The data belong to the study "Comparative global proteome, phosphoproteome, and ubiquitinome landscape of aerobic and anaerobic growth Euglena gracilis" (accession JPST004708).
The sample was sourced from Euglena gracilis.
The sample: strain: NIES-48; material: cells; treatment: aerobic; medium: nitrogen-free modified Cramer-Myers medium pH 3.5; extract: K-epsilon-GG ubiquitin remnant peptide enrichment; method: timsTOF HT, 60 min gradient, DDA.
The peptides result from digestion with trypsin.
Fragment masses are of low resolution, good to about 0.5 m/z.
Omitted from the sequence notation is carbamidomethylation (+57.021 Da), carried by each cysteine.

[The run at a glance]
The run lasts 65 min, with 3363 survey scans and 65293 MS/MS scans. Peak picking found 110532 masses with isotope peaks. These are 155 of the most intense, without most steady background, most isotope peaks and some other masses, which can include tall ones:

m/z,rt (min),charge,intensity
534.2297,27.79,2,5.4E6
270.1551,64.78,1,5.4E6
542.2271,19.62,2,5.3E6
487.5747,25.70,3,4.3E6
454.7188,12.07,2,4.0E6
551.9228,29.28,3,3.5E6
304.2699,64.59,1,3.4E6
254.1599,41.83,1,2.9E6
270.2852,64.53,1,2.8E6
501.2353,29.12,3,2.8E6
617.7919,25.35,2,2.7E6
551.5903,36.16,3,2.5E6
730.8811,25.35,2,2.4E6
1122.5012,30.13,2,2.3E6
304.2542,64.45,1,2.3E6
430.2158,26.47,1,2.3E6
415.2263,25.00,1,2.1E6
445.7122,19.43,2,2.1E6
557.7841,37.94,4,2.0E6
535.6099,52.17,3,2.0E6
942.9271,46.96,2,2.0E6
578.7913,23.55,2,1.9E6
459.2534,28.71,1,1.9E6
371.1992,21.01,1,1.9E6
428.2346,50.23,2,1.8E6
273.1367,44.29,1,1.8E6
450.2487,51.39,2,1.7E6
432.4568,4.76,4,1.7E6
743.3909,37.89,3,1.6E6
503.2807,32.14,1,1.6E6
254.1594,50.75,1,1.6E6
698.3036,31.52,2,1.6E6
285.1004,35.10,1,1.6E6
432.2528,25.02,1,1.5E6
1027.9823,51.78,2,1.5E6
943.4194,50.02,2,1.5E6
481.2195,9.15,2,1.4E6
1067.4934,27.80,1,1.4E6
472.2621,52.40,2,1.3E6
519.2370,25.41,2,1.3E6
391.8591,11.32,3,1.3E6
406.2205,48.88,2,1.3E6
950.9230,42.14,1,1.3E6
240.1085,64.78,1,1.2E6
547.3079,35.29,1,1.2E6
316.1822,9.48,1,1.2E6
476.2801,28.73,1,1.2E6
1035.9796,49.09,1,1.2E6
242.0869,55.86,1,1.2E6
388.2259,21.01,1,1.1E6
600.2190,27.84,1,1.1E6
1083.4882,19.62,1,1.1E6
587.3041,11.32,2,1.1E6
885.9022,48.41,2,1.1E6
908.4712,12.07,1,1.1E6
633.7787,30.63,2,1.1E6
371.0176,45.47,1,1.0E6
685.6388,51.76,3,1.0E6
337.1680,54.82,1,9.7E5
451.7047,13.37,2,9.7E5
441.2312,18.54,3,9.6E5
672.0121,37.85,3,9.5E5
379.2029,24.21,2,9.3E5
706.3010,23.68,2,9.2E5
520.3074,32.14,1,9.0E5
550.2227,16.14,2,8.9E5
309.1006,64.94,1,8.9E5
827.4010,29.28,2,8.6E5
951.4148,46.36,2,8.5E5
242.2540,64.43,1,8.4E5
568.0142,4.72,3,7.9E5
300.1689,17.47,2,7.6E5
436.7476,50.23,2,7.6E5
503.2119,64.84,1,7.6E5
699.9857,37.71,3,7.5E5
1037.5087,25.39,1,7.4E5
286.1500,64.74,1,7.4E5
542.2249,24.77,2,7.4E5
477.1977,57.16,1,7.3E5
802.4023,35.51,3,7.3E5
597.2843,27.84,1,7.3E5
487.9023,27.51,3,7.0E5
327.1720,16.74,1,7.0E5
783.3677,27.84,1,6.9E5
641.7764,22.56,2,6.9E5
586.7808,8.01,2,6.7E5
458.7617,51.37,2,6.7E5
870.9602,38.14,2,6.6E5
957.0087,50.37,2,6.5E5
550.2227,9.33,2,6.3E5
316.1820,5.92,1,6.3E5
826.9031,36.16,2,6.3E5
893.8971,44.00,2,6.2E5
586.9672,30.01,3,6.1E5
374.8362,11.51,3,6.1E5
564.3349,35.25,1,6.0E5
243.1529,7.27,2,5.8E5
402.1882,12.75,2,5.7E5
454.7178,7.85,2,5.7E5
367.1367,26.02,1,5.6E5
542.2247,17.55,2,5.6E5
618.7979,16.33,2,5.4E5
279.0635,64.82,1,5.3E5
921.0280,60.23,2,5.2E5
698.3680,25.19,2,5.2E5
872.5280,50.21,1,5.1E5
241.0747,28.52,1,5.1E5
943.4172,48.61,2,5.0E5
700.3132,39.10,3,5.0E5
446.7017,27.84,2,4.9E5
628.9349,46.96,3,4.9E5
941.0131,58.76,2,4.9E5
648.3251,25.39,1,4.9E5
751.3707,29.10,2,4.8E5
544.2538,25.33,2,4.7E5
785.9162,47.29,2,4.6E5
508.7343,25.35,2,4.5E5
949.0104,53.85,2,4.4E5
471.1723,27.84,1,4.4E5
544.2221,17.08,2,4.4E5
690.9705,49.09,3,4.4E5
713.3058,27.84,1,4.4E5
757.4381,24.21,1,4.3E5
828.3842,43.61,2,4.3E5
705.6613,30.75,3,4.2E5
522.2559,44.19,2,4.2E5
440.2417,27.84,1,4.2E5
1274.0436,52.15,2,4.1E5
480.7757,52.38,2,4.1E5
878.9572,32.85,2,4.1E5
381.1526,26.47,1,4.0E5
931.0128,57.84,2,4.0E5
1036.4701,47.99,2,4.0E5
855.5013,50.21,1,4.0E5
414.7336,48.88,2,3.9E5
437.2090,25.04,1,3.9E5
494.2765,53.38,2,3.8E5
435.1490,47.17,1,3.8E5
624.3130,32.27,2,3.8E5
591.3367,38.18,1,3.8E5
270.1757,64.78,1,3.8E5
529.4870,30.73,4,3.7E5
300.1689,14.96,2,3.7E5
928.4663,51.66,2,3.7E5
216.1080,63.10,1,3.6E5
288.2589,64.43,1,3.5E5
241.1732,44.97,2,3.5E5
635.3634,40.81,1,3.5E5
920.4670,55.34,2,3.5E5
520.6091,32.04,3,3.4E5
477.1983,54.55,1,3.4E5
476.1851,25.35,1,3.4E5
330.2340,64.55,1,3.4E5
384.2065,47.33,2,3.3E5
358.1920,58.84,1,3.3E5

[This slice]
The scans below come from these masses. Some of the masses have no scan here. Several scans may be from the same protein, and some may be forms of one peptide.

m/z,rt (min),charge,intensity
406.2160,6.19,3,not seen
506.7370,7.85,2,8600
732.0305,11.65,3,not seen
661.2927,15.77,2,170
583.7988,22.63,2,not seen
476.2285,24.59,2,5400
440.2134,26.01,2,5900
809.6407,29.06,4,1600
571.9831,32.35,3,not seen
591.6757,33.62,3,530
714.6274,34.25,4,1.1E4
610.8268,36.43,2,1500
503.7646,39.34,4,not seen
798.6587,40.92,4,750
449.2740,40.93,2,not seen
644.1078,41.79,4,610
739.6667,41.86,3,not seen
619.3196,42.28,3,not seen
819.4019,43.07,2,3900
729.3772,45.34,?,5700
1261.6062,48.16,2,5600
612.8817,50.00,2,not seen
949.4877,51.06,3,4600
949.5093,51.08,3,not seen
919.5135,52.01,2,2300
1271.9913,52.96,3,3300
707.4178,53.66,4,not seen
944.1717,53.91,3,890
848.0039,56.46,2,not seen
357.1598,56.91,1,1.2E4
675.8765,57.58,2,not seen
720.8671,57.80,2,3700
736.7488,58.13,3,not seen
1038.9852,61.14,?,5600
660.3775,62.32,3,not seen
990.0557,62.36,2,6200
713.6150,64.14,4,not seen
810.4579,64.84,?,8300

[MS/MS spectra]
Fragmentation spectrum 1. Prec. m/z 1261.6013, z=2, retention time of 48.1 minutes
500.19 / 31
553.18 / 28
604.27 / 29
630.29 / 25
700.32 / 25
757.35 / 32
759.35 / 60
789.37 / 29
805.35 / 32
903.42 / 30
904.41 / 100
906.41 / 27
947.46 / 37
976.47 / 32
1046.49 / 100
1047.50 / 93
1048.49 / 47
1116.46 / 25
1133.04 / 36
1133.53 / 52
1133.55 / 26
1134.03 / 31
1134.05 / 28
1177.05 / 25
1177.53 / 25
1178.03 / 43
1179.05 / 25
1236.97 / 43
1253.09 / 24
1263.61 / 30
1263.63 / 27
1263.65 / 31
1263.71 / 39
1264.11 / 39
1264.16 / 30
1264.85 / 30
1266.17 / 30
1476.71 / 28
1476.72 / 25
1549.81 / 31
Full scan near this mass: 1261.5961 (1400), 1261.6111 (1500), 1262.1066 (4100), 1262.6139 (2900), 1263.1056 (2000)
Annotation: {"y5": 604.27, "y7": 789.37, "y13": 1476.71, "y20^2": 1133.53, "b7": 757.35, "b8": 904.41, "b10": 1046.49, "y6-H2O": 700.32}
Ranked matches:
1) GLSPCLEFAAPENSFIANDNTVR (90%)
From: Ribulose bisphosphate carboxylase small subunit, chloroplastic (RBCS, P16881, Euglena gracilis)

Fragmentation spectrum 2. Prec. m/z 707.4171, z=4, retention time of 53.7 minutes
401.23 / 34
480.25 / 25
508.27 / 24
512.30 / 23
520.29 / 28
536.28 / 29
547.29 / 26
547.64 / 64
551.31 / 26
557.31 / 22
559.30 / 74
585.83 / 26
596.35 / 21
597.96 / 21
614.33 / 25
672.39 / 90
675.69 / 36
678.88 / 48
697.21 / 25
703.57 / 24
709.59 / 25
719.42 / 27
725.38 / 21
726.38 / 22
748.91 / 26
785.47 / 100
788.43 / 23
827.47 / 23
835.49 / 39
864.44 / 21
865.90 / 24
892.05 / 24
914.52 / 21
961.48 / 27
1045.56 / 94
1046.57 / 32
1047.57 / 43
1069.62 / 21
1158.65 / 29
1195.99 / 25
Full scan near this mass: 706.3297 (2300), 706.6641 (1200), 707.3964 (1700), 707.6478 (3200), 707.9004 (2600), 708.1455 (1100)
Annotation: {"y5": 559.30, "y6": 672.39, "y7": 785.47, "y8": 914.52, "y9": 1045.56, "y10": 1158.65, "b5": 512.30, "b11^2": 508.27, "b12^2": 536.28, "b13^2": 585.83, "b14^2": 614.33, "b15^2": 678.88, "b18^2": 835.49, "b18^3": 557.31, "b22^3": 719.42, "b6-H2O": 551.31, "y9 13C": 1046.57}
Ranked matches:
1) RGGKIGLFGGAGVGKTVLIMELINNIAK (90%)
From: ATP synthase subunit beta, chloroplastic (atpB, P31476, Euglena gracilis)

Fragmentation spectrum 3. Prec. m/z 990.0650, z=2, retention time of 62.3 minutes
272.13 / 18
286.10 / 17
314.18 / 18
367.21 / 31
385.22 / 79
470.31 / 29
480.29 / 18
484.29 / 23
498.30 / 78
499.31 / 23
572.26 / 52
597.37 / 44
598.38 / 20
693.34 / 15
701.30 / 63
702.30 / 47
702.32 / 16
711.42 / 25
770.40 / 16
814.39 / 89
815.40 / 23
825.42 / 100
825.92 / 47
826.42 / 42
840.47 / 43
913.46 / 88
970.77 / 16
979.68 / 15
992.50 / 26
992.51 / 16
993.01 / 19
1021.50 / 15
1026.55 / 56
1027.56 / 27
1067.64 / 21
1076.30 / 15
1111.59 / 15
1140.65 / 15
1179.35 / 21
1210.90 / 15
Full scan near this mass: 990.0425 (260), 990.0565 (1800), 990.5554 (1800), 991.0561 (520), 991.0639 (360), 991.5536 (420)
Annotation: {"y4": 572.26, "y5": 701.30, "y6": 814.39, "y7": 913.46, "y8": 1026.55, "b3": 272.13, "b4": 385.22, "b5": 498.30, "b6": 597.37, "b7": 711.42, "b8": 840.47, "b4-H2O": 367.21, "b5-H2O": 480.29, "b7-H2O": 693.34, "a5": 470.31, "b5 13C": 499.31, "b6 13C": 598.38, "y6 13C": 815.40, "y8 13C": 1027.56}
Ranked matches:
1) AISLIVNELLVIEFYSR (99%)
From: Small ribosomal subunit protein uS4c (rps4, P27418, Euglena gracilis)

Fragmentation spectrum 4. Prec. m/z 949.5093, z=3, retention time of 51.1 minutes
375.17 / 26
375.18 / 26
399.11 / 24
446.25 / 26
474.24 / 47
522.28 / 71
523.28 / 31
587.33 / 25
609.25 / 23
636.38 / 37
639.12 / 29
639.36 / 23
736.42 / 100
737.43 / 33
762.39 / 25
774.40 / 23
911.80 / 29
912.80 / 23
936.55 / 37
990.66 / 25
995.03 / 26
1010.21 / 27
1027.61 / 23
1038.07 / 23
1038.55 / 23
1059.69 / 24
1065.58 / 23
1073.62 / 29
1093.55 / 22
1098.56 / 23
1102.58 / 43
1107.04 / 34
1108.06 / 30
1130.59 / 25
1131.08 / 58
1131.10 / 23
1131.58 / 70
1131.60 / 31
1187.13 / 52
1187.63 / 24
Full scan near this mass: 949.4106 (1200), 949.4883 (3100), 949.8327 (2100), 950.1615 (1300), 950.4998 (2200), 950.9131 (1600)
Annotation: {"y4": 522.28, "y6": 736.42, "y8": 936.55, "y20^2": 1131.08, "y21^2": 1187.13, "y24^3": 911.80, "b3": 375.17, "b4": 474.24, "b5": 587.33, "b20^2": 1107.04, "b18-H2O^2": 990.66, "a4": 446.25, "y19-NH3^2 or y19-H2O^2": 1093.55, "y4 13C": 523.28, "y6 13C": 737.43}
Ranked matches:
1) IFNVLGESVDKM[Oxidation]GLIDYSITLPIHR (90%)
From: ATP synthase subunit beta, chloroplastic (atpB, P31476, Euglena gracilis)

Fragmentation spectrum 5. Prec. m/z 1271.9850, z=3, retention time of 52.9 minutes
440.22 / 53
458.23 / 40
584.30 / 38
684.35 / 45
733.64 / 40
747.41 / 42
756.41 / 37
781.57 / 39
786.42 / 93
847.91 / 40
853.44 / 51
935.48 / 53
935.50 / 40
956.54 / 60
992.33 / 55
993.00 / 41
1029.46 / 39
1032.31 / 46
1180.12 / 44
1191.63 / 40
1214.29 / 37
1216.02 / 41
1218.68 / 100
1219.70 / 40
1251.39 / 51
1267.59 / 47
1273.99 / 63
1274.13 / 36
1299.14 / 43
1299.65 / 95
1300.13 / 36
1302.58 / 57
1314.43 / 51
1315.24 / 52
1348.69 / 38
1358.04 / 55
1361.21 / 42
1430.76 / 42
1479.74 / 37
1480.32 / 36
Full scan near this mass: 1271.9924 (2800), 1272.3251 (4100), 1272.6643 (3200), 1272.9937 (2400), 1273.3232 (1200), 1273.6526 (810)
Annotation: {"y7": 747.41, "y18^2": 935.48, "y19^2": 992.33, "y21^3": 733.64, "y25^2": 1299.14, "y28^2": 1479.74, "b5": 458.23, "b8": 786.42, "b10": 956.54, "b12": 1218.68, "b5-H2O": 440.22, "b12 13C": 1219.70}
Ranked matches:
1) VGSITSIQAVYVPADDLTDPAPATTFAHLDATTVLSR (90%)
From: ATP synthase subunit beta, chloroplastic (atpB, P31476, Euglena gracilis)

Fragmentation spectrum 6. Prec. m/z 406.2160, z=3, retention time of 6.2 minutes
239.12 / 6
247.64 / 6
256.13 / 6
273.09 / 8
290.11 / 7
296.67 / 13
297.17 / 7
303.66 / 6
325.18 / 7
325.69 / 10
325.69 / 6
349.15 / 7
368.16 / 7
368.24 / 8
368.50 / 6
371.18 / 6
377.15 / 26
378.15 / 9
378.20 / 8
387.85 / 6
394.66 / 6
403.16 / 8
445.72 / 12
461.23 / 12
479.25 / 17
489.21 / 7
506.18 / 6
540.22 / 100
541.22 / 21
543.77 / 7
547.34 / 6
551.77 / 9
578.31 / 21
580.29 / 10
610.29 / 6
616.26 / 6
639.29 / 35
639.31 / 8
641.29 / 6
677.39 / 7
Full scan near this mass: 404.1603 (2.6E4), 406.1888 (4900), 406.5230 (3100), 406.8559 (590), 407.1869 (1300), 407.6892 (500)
Annotation: {"y2": 290.11, "y3": 377.15, "y4": 540.22, "y5": 639.29, "b3": 479.25, "b4": 578.31, "b5": 677.39, "y2-NH3": 273.09, "b3-H2O": 461.23, "y3 13C": 378.15, "y4 13C": 541.22}
Ranked matches:
1) HVK[GG]VVYSDR (99%)
From: Polypyrimidine tract-binding protein 1/2 (PTBP-A, A0AA51UAN1, Euglena gracilis)

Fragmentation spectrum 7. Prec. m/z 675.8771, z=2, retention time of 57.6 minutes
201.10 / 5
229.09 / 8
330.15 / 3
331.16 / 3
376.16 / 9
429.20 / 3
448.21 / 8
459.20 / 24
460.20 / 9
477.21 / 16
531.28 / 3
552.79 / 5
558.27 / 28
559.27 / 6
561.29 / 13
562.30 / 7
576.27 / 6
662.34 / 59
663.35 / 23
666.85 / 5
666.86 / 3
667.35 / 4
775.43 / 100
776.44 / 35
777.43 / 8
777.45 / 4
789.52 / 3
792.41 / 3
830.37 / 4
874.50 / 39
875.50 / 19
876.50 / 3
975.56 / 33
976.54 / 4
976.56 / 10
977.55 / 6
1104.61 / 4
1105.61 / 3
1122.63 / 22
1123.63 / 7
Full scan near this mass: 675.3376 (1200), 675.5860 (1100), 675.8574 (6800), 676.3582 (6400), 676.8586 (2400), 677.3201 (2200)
Annotation: {"y3": 448.21, "y4": 561.29, "y5": 662.34, "y6": 775.43, "y7": 874.50, "y8": 975.56, "y9": 1122.63, "b2": 229.09, "b3": 376.16, "b4": 477.21, "b5": 576.27, "y9-H2O": 1104.61, "y9-H2O^2": 552.79, "b4-H2O": 459.20, "b5-H2O": 558.27, "a2": 201.10, "precursor-H2O^2": 666.85, "b4-H2O 13C": 460.20, "y5 13C": 663.35, "y6 13C": 776.44, "y7 13C": 875.50, "y8 13C": 976.54, "y9 13C": 1123.63}
Ranked matches:
1) DIFTVITLCLR (99%)
From: Magnesium-chelatase subunit ChlI (chlI, P31205, Euglena gracilis)

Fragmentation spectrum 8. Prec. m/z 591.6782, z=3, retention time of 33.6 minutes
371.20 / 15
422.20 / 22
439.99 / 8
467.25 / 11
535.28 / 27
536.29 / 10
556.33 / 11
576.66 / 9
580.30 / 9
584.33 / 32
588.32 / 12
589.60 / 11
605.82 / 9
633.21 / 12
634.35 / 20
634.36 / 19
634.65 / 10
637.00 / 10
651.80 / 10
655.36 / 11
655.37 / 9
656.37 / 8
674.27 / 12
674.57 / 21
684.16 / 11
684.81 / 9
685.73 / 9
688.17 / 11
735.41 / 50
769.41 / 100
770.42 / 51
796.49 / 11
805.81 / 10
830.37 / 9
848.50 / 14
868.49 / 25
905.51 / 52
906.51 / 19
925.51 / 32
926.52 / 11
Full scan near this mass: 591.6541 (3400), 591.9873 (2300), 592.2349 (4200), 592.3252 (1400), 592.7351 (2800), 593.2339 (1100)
Annotation: {"y4": 422.20, "y5": 535.28, "y6": 634.35, "y7": 735.41, "y8": 848.50, "y9": 905.51, "b5": 584.33, "b6": 655.36, "b8": 769.41, "b9": 868.49, "b10": 925.51, "b4-H2O": 467.25, "a5": 556.33, "y5 13C": 536.29, "y9 13C": 906.51, "b10 13C": 926.52}
Ranked matches:
1) RLQSVAGGVGLTVLSTSK (99%)
From: Small ribosomal subunit protein uS8c (rps8, P21508, Euglena gracilis)

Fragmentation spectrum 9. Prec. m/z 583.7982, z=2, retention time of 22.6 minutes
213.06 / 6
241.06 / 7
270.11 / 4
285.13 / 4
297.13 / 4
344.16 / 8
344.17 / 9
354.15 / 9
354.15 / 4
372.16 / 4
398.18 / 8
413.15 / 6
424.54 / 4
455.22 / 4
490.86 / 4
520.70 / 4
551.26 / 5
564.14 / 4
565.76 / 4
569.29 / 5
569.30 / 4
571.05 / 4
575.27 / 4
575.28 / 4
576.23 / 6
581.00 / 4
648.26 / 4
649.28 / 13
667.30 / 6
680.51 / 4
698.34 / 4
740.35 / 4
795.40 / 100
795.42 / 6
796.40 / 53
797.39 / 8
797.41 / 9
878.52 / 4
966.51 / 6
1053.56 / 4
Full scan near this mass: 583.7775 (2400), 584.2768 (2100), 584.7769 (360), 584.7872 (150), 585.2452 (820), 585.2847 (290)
Annotation: no ion series assigned
Ranked matches: unknown

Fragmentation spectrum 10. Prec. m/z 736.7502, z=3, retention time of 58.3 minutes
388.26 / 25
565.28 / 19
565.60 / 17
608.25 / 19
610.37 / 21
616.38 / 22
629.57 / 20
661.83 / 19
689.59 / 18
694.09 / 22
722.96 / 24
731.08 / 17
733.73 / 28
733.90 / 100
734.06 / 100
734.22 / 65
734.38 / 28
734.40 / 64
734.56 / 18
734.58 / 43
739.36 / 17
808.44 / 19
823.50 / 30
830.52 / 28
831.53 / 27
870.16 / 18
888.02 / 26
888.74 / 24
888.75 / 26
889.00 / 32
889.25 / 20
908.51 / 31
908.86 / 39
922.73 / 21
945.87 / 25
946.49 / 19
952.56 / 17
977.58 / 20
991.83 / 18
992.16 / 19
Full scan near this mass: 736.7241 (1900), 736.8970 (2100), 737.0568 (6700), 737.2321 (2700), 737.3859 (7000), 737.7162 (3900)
Annotation: no ion series assigned
Ranked matches: no peptide assigned

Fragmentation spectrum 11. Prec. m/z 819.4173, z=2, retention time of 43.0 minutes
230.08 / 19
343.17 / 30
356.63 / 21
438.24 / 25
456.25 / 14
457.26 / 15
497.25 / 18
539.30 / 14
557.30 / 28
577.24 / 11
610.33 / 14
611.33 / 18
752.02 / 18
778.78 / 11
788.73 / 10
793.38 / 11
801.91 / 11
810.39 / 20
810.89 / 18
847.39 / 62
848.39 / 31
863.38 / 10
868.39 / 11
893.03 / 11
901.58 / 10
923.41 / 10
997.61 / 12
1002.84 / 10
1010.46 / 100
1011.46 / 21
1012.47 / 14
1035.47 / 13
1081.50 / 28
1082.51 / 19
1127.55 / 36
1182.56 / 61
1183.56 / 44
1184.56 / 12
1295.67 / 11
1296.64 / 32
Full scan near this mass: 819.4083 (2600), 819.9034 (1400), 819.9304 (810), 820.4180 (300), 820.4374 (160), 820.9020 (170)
Annotation: {"y4": 577.24, "y7": 847.39, "y8": 1010.46, "y9": 1081.50, "y10": 1182.56, "y11": 1295.67, "b3": 230.08, "b4": 343.17, "b5": 456.25, "b6": 557.30, "b5-H2O": 438.24, "b6-H2O": 539.30, "b7-H2O": 610.33, "precursor-H2O^2": 810.39, "y8 13C": 1011.46, "y9 13C": 1082.51, "y10 13C": 1183.56}
Ranked matches:
1) SAALLTAYGNVESWR (99%)
From: Ubiquinol-cytochrome-c reductase complex core protein 2, mitochondrial (P43265, Euglena gracilis)

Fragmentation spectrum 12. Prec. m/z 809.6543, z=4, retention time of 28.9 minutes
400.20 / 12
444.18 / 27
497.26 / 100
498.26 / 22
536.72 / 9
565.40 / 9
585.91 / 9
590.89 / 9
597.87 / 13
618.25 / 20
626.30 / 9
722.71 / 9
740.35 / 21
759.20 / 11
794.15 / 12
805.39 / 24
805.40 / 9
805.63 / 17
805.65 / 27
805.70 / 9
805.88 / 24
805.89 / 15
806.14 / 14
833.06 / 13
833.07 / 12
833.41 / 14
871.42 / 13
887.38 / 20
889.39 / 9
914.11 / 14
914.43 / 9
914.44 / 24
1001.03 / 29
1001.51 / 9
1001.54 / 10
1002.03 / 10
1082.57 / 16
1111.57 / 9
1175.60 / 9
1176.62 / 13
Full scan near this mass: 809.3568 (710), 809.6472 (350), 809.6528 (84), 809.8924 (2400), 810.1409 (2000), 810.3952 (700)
Annotation: {"y4": 400.20, "y5": 497.26, "y6": 626.30, "y7": 740.35, "y8": 887.38, "y8^2": 444.18, "y10^2": 536.72, "y11^2": 618.25, "b8": 871.42, "b18^2": 1001.03, "b19^2": 1082.57, "b20^2": 1111.57, "b21^2": 1175.60, "b22^3": 833.06, "b24^3": 914.11, "precursor-H2O^4": 805.39, "y5 13C": 498.26}
Ranked matches:
1) ESGVINDRNFKESKVALIYGQM[Oxidation]NEPPGAR (90%)
From: ATP synthase subunit beta, chloroplastic (atpB, P31476, Euglena gracilis)

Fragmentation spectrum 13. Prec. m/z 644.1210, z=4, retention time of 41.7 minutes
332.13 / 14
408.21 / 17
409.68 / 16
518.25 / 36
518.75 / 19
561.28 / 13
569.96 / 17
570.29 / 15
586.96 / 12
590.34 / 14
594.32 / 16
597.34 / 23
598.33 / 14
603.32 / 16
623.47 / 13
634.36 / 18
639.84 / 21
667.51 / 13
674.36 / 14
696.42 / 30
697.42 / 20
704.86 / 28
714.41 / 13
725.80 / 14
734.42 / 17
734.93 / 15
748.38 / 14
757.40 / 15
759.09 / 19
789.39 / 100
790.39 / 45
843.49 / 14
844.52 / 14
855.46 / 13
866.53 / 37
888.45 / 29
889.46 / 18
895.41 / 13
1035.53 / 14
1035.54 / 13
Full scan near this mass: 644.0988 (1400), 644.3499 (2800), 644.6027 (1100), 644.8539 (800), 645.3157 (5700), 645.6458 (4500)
Annotation: {"y5": 561.28, "y6": 674.36, "y7": 789.39, "y8": 888.45, "y9": 1035.53, "y9^2": 518.25, "y13^2": 704.86, "y16^3": 570.29, "b6": 597.34, "b7": 696.42, "b9": 866.53, "b15^2": 734.42, "b17^2": 843.49, "b13^2 or b19^3": 634.36, "precursor-H2O^4": 639.84, "y8 13C": 889.46}
Ranked matches:
1) ANLGKLVGLKTATSLAFVDIKNGDK (99%)
From: 60S ribosomal protein L7a (Q4VH13, Euglena gracilis)

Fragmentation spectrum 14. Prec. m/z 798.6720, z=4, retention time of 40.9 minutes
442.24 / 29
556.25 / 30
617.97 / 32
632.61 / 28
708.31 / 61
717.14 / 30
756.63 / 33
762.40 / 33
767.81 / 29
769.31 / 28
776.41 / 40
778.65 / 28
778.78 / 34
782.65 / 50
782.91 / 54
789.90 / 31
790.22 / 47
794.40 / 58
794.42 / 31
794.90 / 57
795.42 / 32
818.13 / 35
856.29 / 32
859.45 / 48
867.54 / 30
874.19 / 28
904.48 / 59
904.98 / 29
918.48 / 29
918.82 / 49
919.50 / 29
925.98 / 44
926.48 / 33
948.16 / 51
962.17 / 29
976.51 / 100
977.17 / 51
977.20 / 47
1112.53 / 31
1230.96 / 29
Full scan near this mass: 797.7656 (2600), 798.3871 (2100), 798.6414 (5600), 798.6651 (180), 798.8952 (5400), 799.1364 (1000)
Annotation: {"y6": 708.31, "y10^2": 556.25, "y18^2": 904.48, "y26^3": 918.82, "y14^2 or y23^3": 769.31, "precursor-H2O^4": 794.40}
Ranked matches:
1) TYSSYKRLQSVAGGVGLTVLSTSKGLM[Oxidation]TDR (90%)
From: Small ribosomal subunit protein uS8c (rps8, P21508, Euglena gracilis)

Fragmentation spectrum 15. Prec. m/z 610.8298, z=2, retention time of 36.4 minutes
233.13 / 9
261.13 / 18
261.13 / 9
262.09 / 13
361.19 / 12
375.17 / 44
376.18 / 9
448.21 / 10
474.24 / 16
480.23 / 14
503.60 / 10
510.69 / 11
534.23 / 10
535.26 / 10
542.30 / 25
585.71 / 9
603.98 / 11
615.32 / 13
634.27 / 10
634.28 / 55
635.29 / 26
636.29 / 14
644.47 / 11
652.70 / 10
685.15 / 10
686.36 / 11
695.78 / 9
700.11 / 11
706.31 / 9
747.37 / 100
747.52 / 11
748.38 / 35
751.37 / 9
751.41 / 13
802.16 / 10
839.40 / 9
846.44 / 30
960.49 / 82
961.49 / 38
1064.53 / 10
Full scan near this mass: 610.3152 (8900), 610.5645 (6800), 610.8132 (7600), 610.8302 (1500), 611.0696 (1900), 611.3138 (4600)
Annotation: {"y2": 262.09, "y3": 361.19, "y4": 448.21, "y6": 634.28, "y7": 747.37, "y8": 846.44, "y9": 960.49, "b2": 261.13, "b3": 375.17, "b4": 474.24, "b6": 644.47, "a2": 233.13, "b3 13C": 376.18, "y6 13C": 635.29, "y9 13C": 961.49}
Ranked matches:
1) IFNVLGESVDK (99%)
From: ATP synthase subunit beta, chloroplastic (atpB, P31476, Euglena gracilis)

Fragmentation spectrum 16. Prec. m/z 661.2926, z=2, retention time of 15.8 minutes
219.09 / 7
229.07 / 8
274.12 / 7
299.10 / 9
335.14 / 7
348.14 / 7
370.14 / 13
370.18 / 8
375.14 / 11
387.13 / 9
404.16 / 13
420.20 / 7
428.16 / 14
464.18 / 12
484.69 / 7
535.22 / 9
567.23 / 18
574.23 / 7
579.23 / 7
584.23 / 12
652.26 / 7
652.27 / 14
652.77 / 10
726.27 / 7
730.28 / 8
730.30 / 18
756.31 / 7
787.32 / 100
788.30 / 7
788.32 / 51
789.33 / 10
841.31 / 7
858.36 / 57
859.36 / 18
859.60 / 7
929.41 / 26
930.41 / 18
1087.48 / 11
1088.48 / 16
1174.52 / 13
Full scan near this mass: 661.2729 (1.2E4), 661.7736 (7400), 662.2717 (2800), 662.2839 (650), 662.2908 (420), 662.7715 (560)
Annotation: {"y3": 404.16, "y4": 567.23, "y5": 730.30, "y6": 787.32, "y7": 858.36, "y8": 929.41, "y10": 1087.48, "y11": 1174.52, "b5": 464.18, "b6": 535.22, "y3-NH3": 387.13, "y7-NH3": 841.31, "b3-H2O": 274.12, "b4-H2O": 375.14, "b7-H2O": 574.23, "precursor-H2O^2": 652.27, "y6 13C": 788.30, "y7 13C": 859.36, "y8 13C": 930.41}
Ranked matches:
1) FSGTAAGYYDNR (99%)
From: Ribulose bisphosphate carboxylase small subunit, chloroplastic (RBCS, P16881, Euglena gracilis)

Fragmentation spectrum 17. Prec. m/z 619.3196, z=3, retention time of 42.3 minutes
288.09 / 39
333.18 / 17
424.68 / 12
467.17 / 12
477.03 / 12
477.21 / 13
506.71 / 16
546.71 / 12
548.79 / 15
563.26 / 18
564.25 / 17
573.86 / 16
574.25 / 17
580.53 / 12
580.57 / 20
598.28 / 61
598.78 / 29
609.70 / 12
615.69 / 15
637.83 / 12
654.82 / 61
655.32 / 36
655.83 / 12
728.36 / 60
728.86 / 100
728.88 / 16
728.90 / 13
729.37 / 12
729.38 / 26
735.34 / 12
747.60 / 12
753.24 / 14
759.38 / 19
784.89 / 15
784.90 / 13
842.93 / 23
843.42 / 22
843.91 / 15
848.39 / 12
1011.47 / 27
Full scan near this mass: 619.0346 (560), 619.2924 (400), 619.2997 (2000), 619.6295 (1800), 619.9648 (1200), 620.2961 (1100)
Annotation: {"y7": 848.39, "y7^2": 424.68, "y8": 1011.47, "y8^2": 506.71, "y9^2": 563.26, "y10^2": 598.28, "y11^2": 654.82, "y12^2": 728.86, "y13^2": 784.89, "y14^2": 842.93, "b3": 288.09, "y4-NH3": 467.17}
Ranked matches:
1) ATDIFLAIYNIHHDGR (99%)
From: Carotene hydroxylase (CYP97F2, A0A1Y1C3J7, Euglena gracilis)

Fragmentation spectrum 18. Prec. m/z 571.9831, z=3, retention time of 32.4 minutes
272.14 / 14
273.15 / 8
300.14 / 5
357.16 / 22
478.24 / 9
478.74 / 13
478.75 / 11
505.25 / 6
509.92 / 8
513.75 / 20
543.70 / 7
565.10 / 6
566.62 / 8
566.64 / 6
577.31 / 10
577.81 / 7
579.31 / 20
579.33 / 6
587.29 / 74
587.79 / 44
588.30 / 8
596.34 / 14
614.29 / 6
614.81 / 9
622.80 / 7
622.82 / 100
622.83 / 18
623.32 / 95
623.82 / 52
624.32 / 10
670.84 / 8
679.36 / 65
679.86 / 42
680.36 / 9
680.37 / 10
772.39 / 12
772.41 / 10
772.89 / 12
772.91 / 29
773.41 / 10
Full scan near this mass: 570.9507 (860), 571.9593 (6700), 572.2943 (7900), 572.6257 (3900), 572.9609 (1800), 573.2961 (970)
Annotation: {"y5": 596.34, "y8^2": 478.74, "y9^2": 513.75, "y10^2": 587.29, "y11^2": 622.82, "y12^2": 679.36, "y13^2": 772.91, "b3": 357.16, "y5-NH3": 579.31}
Ranked matches:
1) GIWIAFAACKPRPAR (99%)
From: Polypyrimidine tract-binding protein 1/2 (PTBP-A, A0AA51UAN1, Euglena gracilis)

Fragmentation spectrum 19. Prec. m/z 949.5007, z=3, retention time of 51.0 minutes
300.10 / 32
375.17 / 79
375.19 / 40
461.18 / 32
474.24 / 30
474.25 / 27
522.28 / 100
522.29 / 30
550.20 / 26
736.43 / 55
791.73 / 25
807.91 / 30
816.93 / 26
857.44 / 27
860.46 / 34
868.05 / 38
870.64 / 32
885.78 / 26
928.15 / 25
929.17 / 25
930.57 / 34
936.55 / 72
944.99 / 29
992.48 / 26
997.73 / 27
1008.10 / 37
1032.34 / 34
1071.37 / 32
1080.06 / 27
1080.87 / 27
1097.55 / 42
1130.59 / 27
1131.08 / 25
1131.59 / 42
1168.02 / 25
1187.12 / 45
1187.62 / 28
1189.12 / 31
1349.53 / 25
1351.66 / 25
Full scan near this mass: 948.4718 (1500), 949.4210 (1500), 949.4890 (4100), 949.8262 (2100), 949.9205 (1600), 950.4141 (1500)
The same precursor as scan 4 and at about the same time. Recurring here: that scan's b3, b4, y4, y6, y8, y20^2 and y21^2.
Annotation: {"y4": 522.28, "y6": 736.43, "y8": 936.55, "y9^2": 550.20, "y16^2": 944.99, "y20^2": 1130.59, "y21^2": 1187.12, "y21^3": 791.73, "b3": 375.17, "b4": 474.24, "b8": 860.46, "b12": 1349.53, "b15^2": 816.93, "b15-H2O^2": 807.91, "b20-H2O^2": 1097.55}
Ranked matches:
1) IFNVLGESVDKM[Oxidation]GLIDYSITLPIHR (90%)
From: ATP synthase subunit beta, chloroplastic (atpB, P31476, Euglena gracilis)

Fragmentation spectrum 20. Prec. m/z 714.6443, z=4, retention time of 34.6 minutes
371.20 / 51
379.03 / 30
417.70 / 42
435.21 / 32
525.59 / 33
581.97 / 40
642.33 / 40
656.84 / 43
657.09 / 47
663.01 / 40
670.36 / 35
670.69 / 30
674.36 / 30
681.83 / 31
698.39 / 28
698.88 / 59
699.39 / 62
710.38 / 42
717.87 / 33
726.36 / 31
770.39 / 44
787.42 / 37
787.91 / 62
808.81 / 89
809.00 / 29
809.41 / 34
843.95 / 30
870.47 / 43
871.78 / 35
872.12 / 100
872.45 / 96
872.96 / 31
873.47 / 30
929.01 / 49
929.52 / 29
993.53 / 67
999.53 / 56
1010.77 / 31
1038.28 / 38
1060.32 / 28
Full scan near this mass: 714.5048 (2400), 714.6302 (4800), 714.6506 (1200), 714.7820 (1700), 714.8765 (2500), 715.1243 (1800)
Annotation: {"y6": 642.33, "y7": 770.39, "b3": 371.20, "b6": 726.36, "b14^2": 787.91, "b15^2": 843.95, "b16^2": 872.45, "b17^2": 929.01, "b18^2": 993.53}
Ranked matches:
1) LQEIKNGRLAM[Oxidation]TAMLGLEVQSHITGK at M+1 (50%)
2) LQEIKNGRLAMTAM[Oxidation]LGLEVQSHITGK at M+1 (35%)
From: Chloroplast light-harvesting complex I protein (Lhca7, A8HPD3, Euglena gracilis)

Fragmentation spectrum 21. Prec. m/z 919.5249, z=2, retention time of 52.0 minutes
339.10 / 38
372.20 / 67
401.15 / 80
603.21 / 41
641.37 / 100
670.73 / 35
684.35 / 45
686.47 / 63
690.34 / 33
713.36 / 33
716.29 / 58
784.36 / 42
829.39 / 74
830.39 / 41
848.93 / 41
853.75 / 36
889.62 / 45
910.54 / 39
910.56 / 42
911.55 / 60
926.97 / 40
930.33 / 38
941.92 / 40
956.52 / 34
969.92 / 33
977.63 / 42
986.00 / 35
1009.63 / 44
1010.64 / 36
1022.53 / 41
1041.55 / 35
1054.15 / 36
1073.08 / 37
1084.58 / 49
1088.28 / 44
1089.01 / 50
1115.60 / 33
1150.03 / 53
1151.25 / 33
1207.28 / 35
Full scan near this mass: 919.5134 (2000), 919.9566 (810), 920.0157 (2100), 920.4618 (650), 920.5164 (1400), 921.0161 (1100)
Annotation: {"y3": 372.20, "y6": 641.37, "y10": 1009.63, "b4": 401.15, "b6": 603.21, "b7": 716.29, "b8": 829.39, "b10": 1041.55, "b8 13C": 830.39, "y10 13C": 1010.64}
Ranked matches:
1) SQNASDILVIVGGVIPQK (90%)
From: methylmalonyl-CoA mutase (MCM, B7XBM0, Euglena gracilis)

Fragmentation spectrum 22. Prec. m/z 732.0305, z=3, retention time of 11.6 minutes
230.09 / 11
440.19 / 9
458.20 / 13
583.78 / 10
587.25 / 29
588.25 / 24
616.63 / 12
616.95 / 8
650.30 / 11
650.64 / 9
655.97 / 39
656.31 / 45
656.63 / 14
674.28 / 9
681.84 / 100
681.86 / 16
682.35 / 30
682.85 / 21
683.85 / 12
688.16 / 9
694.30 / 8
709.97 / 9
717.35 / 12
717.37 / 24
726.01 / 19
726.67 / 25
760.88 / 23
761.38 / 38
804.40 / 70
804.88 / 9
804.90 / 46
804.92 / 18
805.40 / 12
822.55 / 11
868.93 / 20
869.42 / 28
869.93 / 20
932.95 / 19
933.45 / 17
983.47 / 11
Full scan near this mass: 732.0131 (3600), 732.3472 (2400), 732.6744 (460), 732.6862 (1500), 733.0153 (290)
Annotation: {"y6": 717.37, "y10^2": 583.78, "y12^2": 681.84, "y14^2": 760.88, "y15^2": 804.40, "y16^2": 869.42, "y17^2": 932.95, "y18^2": 983.47, "y18^3": 655.97, "b4": 458.20, "b5": 587.25, "b6": 674.28, "b4-H2O": 440.19, "precursor-H2O^3": 726.01}
Ranked matches:
1) DLTQESSAPVNTPHSAAK[GG]AR (90%)
From: Calcium ion binding protein (B5THA4, Euglena gracilis)

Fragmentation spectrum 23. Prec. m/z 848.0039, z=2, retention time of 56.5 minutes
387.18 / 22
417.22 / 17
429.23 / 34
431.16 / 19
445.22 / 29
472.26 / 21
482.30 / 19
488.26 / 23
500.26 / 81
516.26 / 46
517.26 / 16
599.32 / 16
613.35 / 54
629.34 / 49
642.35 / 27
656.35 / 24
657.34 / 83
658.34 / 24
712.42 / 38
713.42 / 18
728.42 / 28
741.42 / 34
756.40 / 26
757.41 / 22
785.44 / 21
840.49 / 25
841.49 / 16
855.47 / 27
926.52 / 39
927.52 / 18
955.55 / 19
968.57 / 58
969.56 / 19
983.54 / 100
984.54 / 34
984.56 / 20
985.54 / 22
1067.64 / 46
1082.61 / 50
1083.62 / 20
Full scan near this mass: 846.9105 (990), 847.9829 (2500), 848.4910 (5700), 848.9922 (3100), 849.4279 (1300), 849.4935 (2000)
Annotation: {"y4": 445.22, "y6": 657.34, "y7": 756.40, "y8": 855.47, "y9": 926.52, "y10": 983.54, "y11": 1082.61, "b4": 429.23, "b5": 500.26, "b6": 613.35, "b7": 712.42, "b9": 840.49, "b5-H2O": 482.30, "a5": 472.26, "y6 13C": 658.34, "b7 13C": 713.42, "b9 13C": 841.49, "y9 13C": 927.52, "y10 13C": 984.54, "y11 13C": 1083.62}
Ranked matches:
1) LAMLAIVGAVVPDIQGK (99%)
From: Chloroplast light-harvesting complex I protein (Lhca7, A8HPD3, Euglena gracilis)

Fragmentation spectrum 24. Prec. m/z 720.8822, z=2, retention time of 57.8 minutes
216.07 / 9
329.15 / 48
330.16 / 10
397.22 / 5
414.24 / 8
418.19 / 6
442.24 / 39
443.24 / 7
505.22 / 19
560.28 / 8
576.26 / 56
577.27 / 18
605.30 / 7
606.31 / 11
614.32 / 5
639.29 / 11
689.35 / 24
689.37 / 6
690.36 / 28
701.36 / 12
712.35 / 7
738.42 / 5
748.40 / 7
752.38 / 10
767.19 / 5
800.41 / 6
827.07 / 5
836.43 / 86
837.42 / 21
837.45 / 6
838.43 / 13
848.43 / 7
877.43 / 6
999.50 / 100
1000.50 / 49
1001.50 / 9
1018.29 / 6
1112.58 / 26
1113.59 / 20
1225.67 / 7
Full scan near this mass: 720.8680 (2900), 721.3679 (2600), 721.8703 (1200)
Annotation: {"y3": 418.19, "y4": 505.22, "y5": 576.26, "y6": 689.35, "y7": 836.43, "y8": 999.50, "y9": 1112.58, "y10": 1225.67, "b2": 216.07, "b3": 329.15, "b4": 442.24, "b5": 605.30, "b6": 752.38, "b7-NH3": 848.43, "a4": 414.24, "b4 13C": 443.24, "y7 13C": 837.42, "y8 13C": 1000.50, "y9 13C": 1113.59}
Ranked matches:
1) TNLLYFIASWGR (99%)
From: glucan endo-1,3-beta-D-glucosidase (ENG2, A0A8D4WX44, Euglena gracilis)

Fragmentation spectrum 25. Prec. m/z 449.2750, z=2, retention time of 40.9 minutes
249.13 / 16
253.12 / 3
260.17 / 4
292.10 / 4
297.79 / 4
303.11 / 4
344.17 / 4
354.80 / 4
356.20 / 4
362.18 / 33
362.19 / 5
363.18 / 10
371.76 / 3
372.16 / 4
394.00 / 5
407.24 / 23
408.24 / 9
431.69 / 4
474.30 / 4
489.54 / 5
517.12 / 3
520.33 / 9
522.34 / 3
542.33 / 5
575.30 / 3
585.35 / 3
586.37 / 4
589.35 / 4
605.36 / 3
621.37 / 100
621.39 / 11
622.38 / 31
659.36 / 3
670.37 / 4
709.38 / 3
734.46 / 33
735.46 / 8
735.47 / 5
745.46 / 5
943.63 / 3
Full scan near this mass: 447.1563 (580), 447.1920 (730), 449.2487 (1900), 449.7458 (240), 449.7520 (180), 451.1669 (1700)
Annotation: {"y2": 260.17, "y3": 407.24, "y4": 520.33, "y5": 621.37, "y6": 734.46, "a2": 249.13, "y3 13C": 408.24, "y6 13C": 735.46}
Ranked matches:
1) YITIFLK (99%)
From: Small ribosomal subunit protein uS8c (rps8, P21508, Euglena gracilis)

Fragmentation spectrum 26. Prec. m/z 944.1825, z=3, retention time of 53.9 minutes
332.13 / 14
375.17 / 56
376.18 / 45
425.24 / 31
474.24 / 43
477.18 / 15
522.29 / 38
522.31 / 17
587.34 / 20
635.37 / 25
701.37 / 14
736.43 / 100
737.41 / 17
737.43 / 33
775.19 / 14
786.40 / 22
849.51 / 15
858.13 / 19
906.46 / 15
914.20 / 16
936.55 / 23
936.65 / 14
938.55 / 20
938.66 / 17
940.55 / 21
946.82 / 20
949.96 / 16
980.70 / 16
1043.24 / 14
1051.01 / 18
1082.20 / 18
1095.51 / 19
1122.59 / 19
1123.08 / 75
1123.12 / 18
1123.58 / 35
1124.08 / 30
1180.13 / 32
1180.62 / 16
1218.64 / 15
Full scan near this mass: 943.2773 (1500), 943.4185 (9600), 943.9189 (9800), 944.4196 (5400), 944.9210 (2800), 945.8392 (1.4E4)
Relative to scan 19, the neutral mass is about 15.95 Da lighter. Recurring here: that scan's b3, b4, y4, y6 and y8. Shifted by that mass, divided by the ion's charge: that scan's y20^2 to 1123.08, y21^3 to 786.40.
Annotation: {"y3": 425.24, "y4": 522.29, "y5": 635.37, "y6": 736.43, "y7": 849.51, "y8": 936.55, "y20^2": 1123.08, "y21^3": 786.40, "y24^3": 906.46, "b3": 375.17, "b4": 474.24, "b5": 587.34, "y6 13C": 737.41}
Ranked matches:
1) IFNVLGESVDKMGLIDYSITLPIHR (90%)
From: ATP synthase subunit beta, chloroplastic (atpB, P31476, Euglena gracilis)

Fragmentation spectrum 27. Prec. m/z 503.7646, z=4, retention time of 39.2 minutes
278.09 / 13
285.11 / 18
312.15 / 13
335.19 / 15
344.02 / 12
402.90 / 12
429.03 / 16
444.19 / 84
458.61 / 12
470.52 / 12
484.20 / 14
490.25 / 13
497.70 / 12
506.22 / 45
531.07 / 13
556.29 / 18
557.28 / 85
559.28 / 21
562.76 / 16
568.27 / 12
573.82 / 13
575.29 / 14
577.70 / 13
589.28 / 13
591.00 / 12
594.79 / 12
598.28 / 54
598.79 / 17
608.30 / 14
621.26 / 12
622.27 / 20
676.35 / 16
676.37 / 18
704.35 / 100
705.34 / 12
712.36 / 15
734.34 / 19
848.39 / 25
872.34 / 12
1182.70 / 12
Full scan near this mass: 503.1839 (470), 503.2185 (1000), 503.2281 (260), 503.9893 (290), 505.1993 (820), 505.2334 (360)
Against scan 17, the neutral mass is about 156.09 Da heavier. Shared peaks include that scan's y7, y8^2, y9^2 and y10^2. Moved by the same mass: that scan's b3 to 444.19 (b4 here).
Annotation: {"y4": 484.20, "y5": 621.26, "y6": 734.34, "y7": 848.39, "y8^2": 506.22, "y9^2": 562.76, "y10^2": 598.28, "b4": 444.19, "b5": 557.28, "b6": 704.35, "b3-NH3": 312.15, "b10-H2O^2": 573.82, "a6": 676.37, "b6 13C": 705.34}
Ranked matches:
1) RATDIFLAIYNIHHDGR (99%)
From: Carotene hydroxylase (CYP97F2, A0A1Y1C3J7, Euglena gracilis)

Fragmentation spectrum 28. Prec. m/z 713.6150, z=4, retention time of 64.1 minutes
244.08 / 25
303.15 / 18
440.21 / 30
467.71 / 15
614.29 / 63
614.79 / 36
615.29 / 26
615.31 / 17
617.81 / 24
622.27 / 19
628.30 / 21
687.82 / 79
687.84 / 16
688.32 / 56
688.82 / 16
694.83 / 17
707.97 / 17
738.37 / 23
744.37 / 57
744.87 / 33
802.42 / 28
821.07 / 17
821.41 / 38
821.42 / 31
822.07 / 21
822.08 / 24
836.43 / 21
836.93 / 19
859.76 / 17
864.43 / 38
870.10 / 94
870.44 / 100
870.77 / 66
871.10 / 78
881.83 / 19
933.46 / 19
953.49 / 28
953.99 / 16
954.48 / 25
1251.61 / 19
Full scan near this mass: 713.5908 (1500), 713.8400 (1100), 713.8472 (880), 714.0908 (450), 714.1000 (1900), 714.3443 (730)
Annotation: {"y3": 303.15, "y4": 440.21, "y8": 933.46, "y10^2": 614.29, "y11^2": 687.82, "y12^2": 744.37, "y14^2": 836.43, "y16^2": 953.49, "y21^3": 821.41, "y22^3": 870.44, "b2": 244.08, "b11": 1251.61}
Ranked matches:
1) GWFTFGHLSFALIFFFGHIWHGAR (99%)
From: Photosystem II CP47 reaction center protein (psbB, P14813, Euglena gracilis)

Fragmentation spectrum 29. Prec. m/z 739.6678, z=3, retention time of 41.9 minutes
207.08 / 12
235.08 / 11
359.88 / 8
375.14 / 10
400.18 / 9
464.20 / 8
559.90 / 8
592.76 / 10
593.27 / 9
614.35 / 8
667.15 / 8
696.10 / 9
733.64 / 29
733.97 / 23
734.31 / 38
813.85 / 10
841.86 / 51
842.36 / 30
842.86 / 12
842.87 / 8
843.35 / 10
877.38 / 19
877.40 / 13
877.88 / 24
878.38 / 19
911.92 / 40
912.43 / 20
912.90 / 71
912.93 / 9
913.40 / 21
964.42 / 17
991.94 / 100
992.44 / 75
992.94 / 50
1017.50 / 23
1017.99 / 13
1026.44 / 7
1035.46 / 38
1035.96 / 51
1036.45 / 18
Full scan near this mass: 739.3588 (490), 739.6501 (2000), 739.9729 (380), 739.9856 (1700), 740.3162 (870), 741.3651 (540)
Annotation: {"y8^2": 592.76, "y11^2": 813.85, "y12^2": 841.86, "y14^2": 912.90, "y16^2": 991.94, "y17^2": 1035.46, "b2": 235.08, "y17-H2O^2": 1026.44, "b4-H2O": 375.14, "a2": 207.08, "y3 or b5": 464.20, "y13^2 or b15^2": 877.38}
Ranked matches:
1) FSGTAAGYYDNRYWTMWK (99%)
From: Ribulose bisphosphate carboxylase small subunit, chloroplastic (RBCS, P16881, Euglena gracilis)

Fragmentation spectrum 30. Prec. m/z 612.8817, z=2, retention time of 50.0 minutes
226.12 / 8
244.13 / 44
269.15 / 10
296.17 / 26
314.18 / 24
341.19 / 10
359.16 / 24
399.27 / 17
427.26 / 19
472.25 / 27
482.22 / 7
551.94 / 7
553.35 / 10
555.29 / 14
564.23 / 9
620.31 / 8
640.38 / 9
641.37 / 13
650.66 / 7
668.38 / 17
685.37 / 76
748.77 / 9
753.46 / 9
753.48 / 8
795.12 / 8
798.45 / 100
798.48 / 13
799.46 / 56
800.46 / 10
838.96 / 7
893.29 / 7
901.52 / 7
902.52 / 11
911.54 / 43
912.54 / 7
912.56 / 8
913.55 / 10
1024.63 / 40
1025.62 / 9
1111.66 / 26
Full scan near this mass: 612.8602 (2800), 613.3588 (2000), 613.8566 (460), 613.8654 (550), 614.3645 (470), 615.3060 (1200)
Annotation: {"y2": 244.13, "y3": 359.16, "y4": 472.25, "y6": 685.37, "y7": 798.45, "y8": 911.54, "y9": 1024.63, "y10": 1111.66, "b3": 314.18, "b4": 427.26, "b7": 753.46, "y2-H2O": 226.12, "y3-H2O": 341.19, "y5-H2O": 553.35, "y6-NH3": 668.38, "b3-H2O": 296.17, "a4": 399.27, "y8 13C": 912.54, "y9 13C": 1025.62}
Ranked matches:
1) LSLILNVIDPK (99%)
From: Magnesium-chelatase subunit ChlI (chlI, P31205, Euglena gracilis)

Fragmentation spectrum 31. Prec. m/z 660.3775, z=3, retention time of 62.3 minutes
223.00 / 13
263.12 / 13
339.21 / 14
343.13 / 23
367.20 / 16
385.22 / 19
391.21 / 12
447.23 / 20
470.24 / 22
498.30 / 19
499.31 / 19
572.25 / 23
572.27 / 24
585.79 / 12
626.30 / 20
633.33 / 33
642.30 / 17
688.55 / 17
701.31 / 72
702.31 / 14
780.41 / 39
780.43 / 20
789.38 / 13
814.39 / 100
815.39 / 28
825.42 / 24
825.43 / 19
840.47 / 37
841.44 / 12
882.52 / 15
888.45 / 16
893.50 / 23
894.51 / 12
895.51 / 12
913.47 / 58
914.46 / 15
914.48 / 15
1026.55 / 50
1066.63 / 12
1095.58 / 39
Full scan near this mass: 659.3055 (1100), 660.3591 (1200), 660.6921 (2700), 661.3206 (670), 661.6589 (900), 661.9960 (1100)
The same neutral mass as scan 3, at another charge and at about the same time. The peaks in common include that scan's b4, b5, b8, y4, y5, y6, y7 and y8.
Annotation: {"y4": 572.27, "y5": 701.31, "y6": 814.39, "y7": 913.47, "y8": 1026.55, "b4": 385.22, "b5": 498.30, "b8": 840.47, "b10": 1066.63, "b4-H2O": 367.20, "y5 13C": 702.31, "y6 13C": 815.39, "b8 13C": 841.44, "y7 13C": 914.46}
Ranked matches:
1) AISLIVNELLVIEFYSR (99%)
From: Small ribosomal subunit protein uS4c (rps4, P27418, Euglena gracilis)

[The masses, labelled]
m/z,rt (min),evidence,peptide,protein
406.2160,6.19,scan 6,HVK[GG]VVYSDR,PTBP-A
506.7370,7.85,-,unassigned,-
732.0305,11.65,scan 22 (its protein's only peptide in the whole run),DLTQESSAPVNTPHSAAK[GG]AR,Calcium ion binding protein (B5THA4) (rests on one peptide)
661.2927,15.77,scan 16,FSGTAAGYYDNR,RBCS
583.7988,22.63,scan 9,unassigned,-
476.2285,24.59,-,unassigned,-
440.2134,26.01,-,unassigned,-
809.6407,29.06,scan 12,ESGVINDRNFKESKVALIYGQM[Oxidation]NEPPGAR,atpB
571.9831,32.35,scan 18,GIWIAFAACKPRPAR,PTBP-A
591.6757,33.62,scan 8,RLQSVAGGVGLTVLSTSK,rps8
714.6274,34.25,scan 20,LQEIKNGRLAM[Oxidation]TAMLGLEVQSHITGK at M+1 (site uncertain),Lhca7
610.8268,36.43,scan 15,IFNVLGESVDK,atpB
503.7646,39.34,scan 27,RATDIFLAIYNIHHDGR,CYP97F2
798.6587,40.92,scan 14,TYSSYKRLQSVAGGVGLTVLSTSKGLM[Oxidation]TDR,rps8
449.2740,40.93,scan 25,YITIFLK,rps8
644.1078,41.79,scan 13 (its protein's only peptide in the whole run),ANLGKLVGLKTATSLAFVDIKNGDK,60S ribosomal protein L7a (Q4VH13) (rests on one peptide)
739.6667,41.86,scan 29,FSGTAAGYYDNRYWTMWK,RBCS
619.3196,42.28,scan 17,ATDIFLAIYNIHHDGR,CYP97F2
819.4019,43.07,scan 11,SAALLTAYGNVESWR,"Ubiquinol-cytochrome-c reductase complex core protein 2, mitochondrial (P43265)"
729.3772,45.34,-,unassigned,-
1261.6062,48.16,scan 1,GLSPCLEFAAPENSFIANDNTVR,RBCS
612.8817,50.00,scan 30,LSLILNVIDPK,chlI
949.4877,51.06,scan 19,IFNVLGESVDKM[Oxidation]GLIDYSITLPIHR,atpB
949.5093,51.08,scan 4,IFNVLGESVDKM[Oxidation]GLIDYSITLPIHR,atpB
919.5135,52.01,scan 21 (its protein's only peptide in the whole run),SQNASDILVIVGGVIPQK,MCM (rests on one peptide)
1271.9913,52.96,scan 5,VGSITSIQAVYVPADDLTDPAPATTFAHLDATTVLSR,atpB
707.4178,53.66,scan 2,RGGKIGLFGGAGVGKTVLIMELINNIAK,atpB
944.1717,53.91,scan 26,IFNVLGESVDKMGLIDYSITLPIHR,atpB
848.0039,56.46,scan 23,LAMLAIVGAVVPDIQGK,Lhca7
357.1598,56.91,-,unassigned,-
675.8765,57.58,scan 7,DIFTVITLCLR,chlI
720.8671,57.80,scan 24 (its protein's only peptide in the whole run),TNLLYFIASWGR,ENG2 (rests on one peptide)
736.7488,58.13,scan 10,unassigned,-
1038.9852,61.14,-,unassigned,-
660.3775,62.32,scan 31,AISLIVNELLVIEFYSR,rps4
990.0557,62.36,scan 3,AISLIVNELLVIEFYSR,rps4
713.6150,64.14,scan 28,GWFTFGHLSFALIFFFGHIWHGAR,psbB
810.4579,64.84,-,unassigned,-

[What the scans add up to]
- Scans 1, 16 and 29: 3 peptides of Ribulose bisphosphate carboxylase small subunit, chloroplastic (RBCS, P16881, Euglena gracilis). These scans cover residues 171-211 of its 1273 residues.
- Scans 2, 4, 5, 12, 15, 19 and 26: 5 peptides of ATP synthase subunit beta, chloroplastic (atpB, P31476, Euglena gracilis). These scans cover residues 99-123, 153-180, 207-235 and 307-343 of its 480 residues.
- Scans 6 and 18: 2 peptides of Polypyrimidine tract-binding protein 1/2 (PTBP-A, A0AA51UAN1, Euglena gracilis). These scans cover residues 98-106 and 484-498 of its 561 residues.
- Scans 7 and 30: 2 peptides of Magnesium-chelatase subunit ChlI (chlI, P31205, Euglena gracilis). These scans cover residues 24-34 and 311-321 of its 348 residues.
- Scans 8, 14 and 25: 3 peptides of Small ribosomal subunit protein uS8c (rps8, P21508, Euglena gracilis). These scans cover residues 66-72 and 95-124 of its 140 residues.
- Scans 17 and 27: 2 peptides of Carotene hydroxylase (CYP97F2, A0A1Y1C3J7, Euglena gracilis). These scans cover residues 557-573 of its 691 residues.
- Scans 20 and 23: 2 peptides of Chloroplast light-harvesting complex I protein (Lhca7, A8HPD3, Euglena gracilis). These scans cover residues 101-126 and 212-228 of its 342 residues.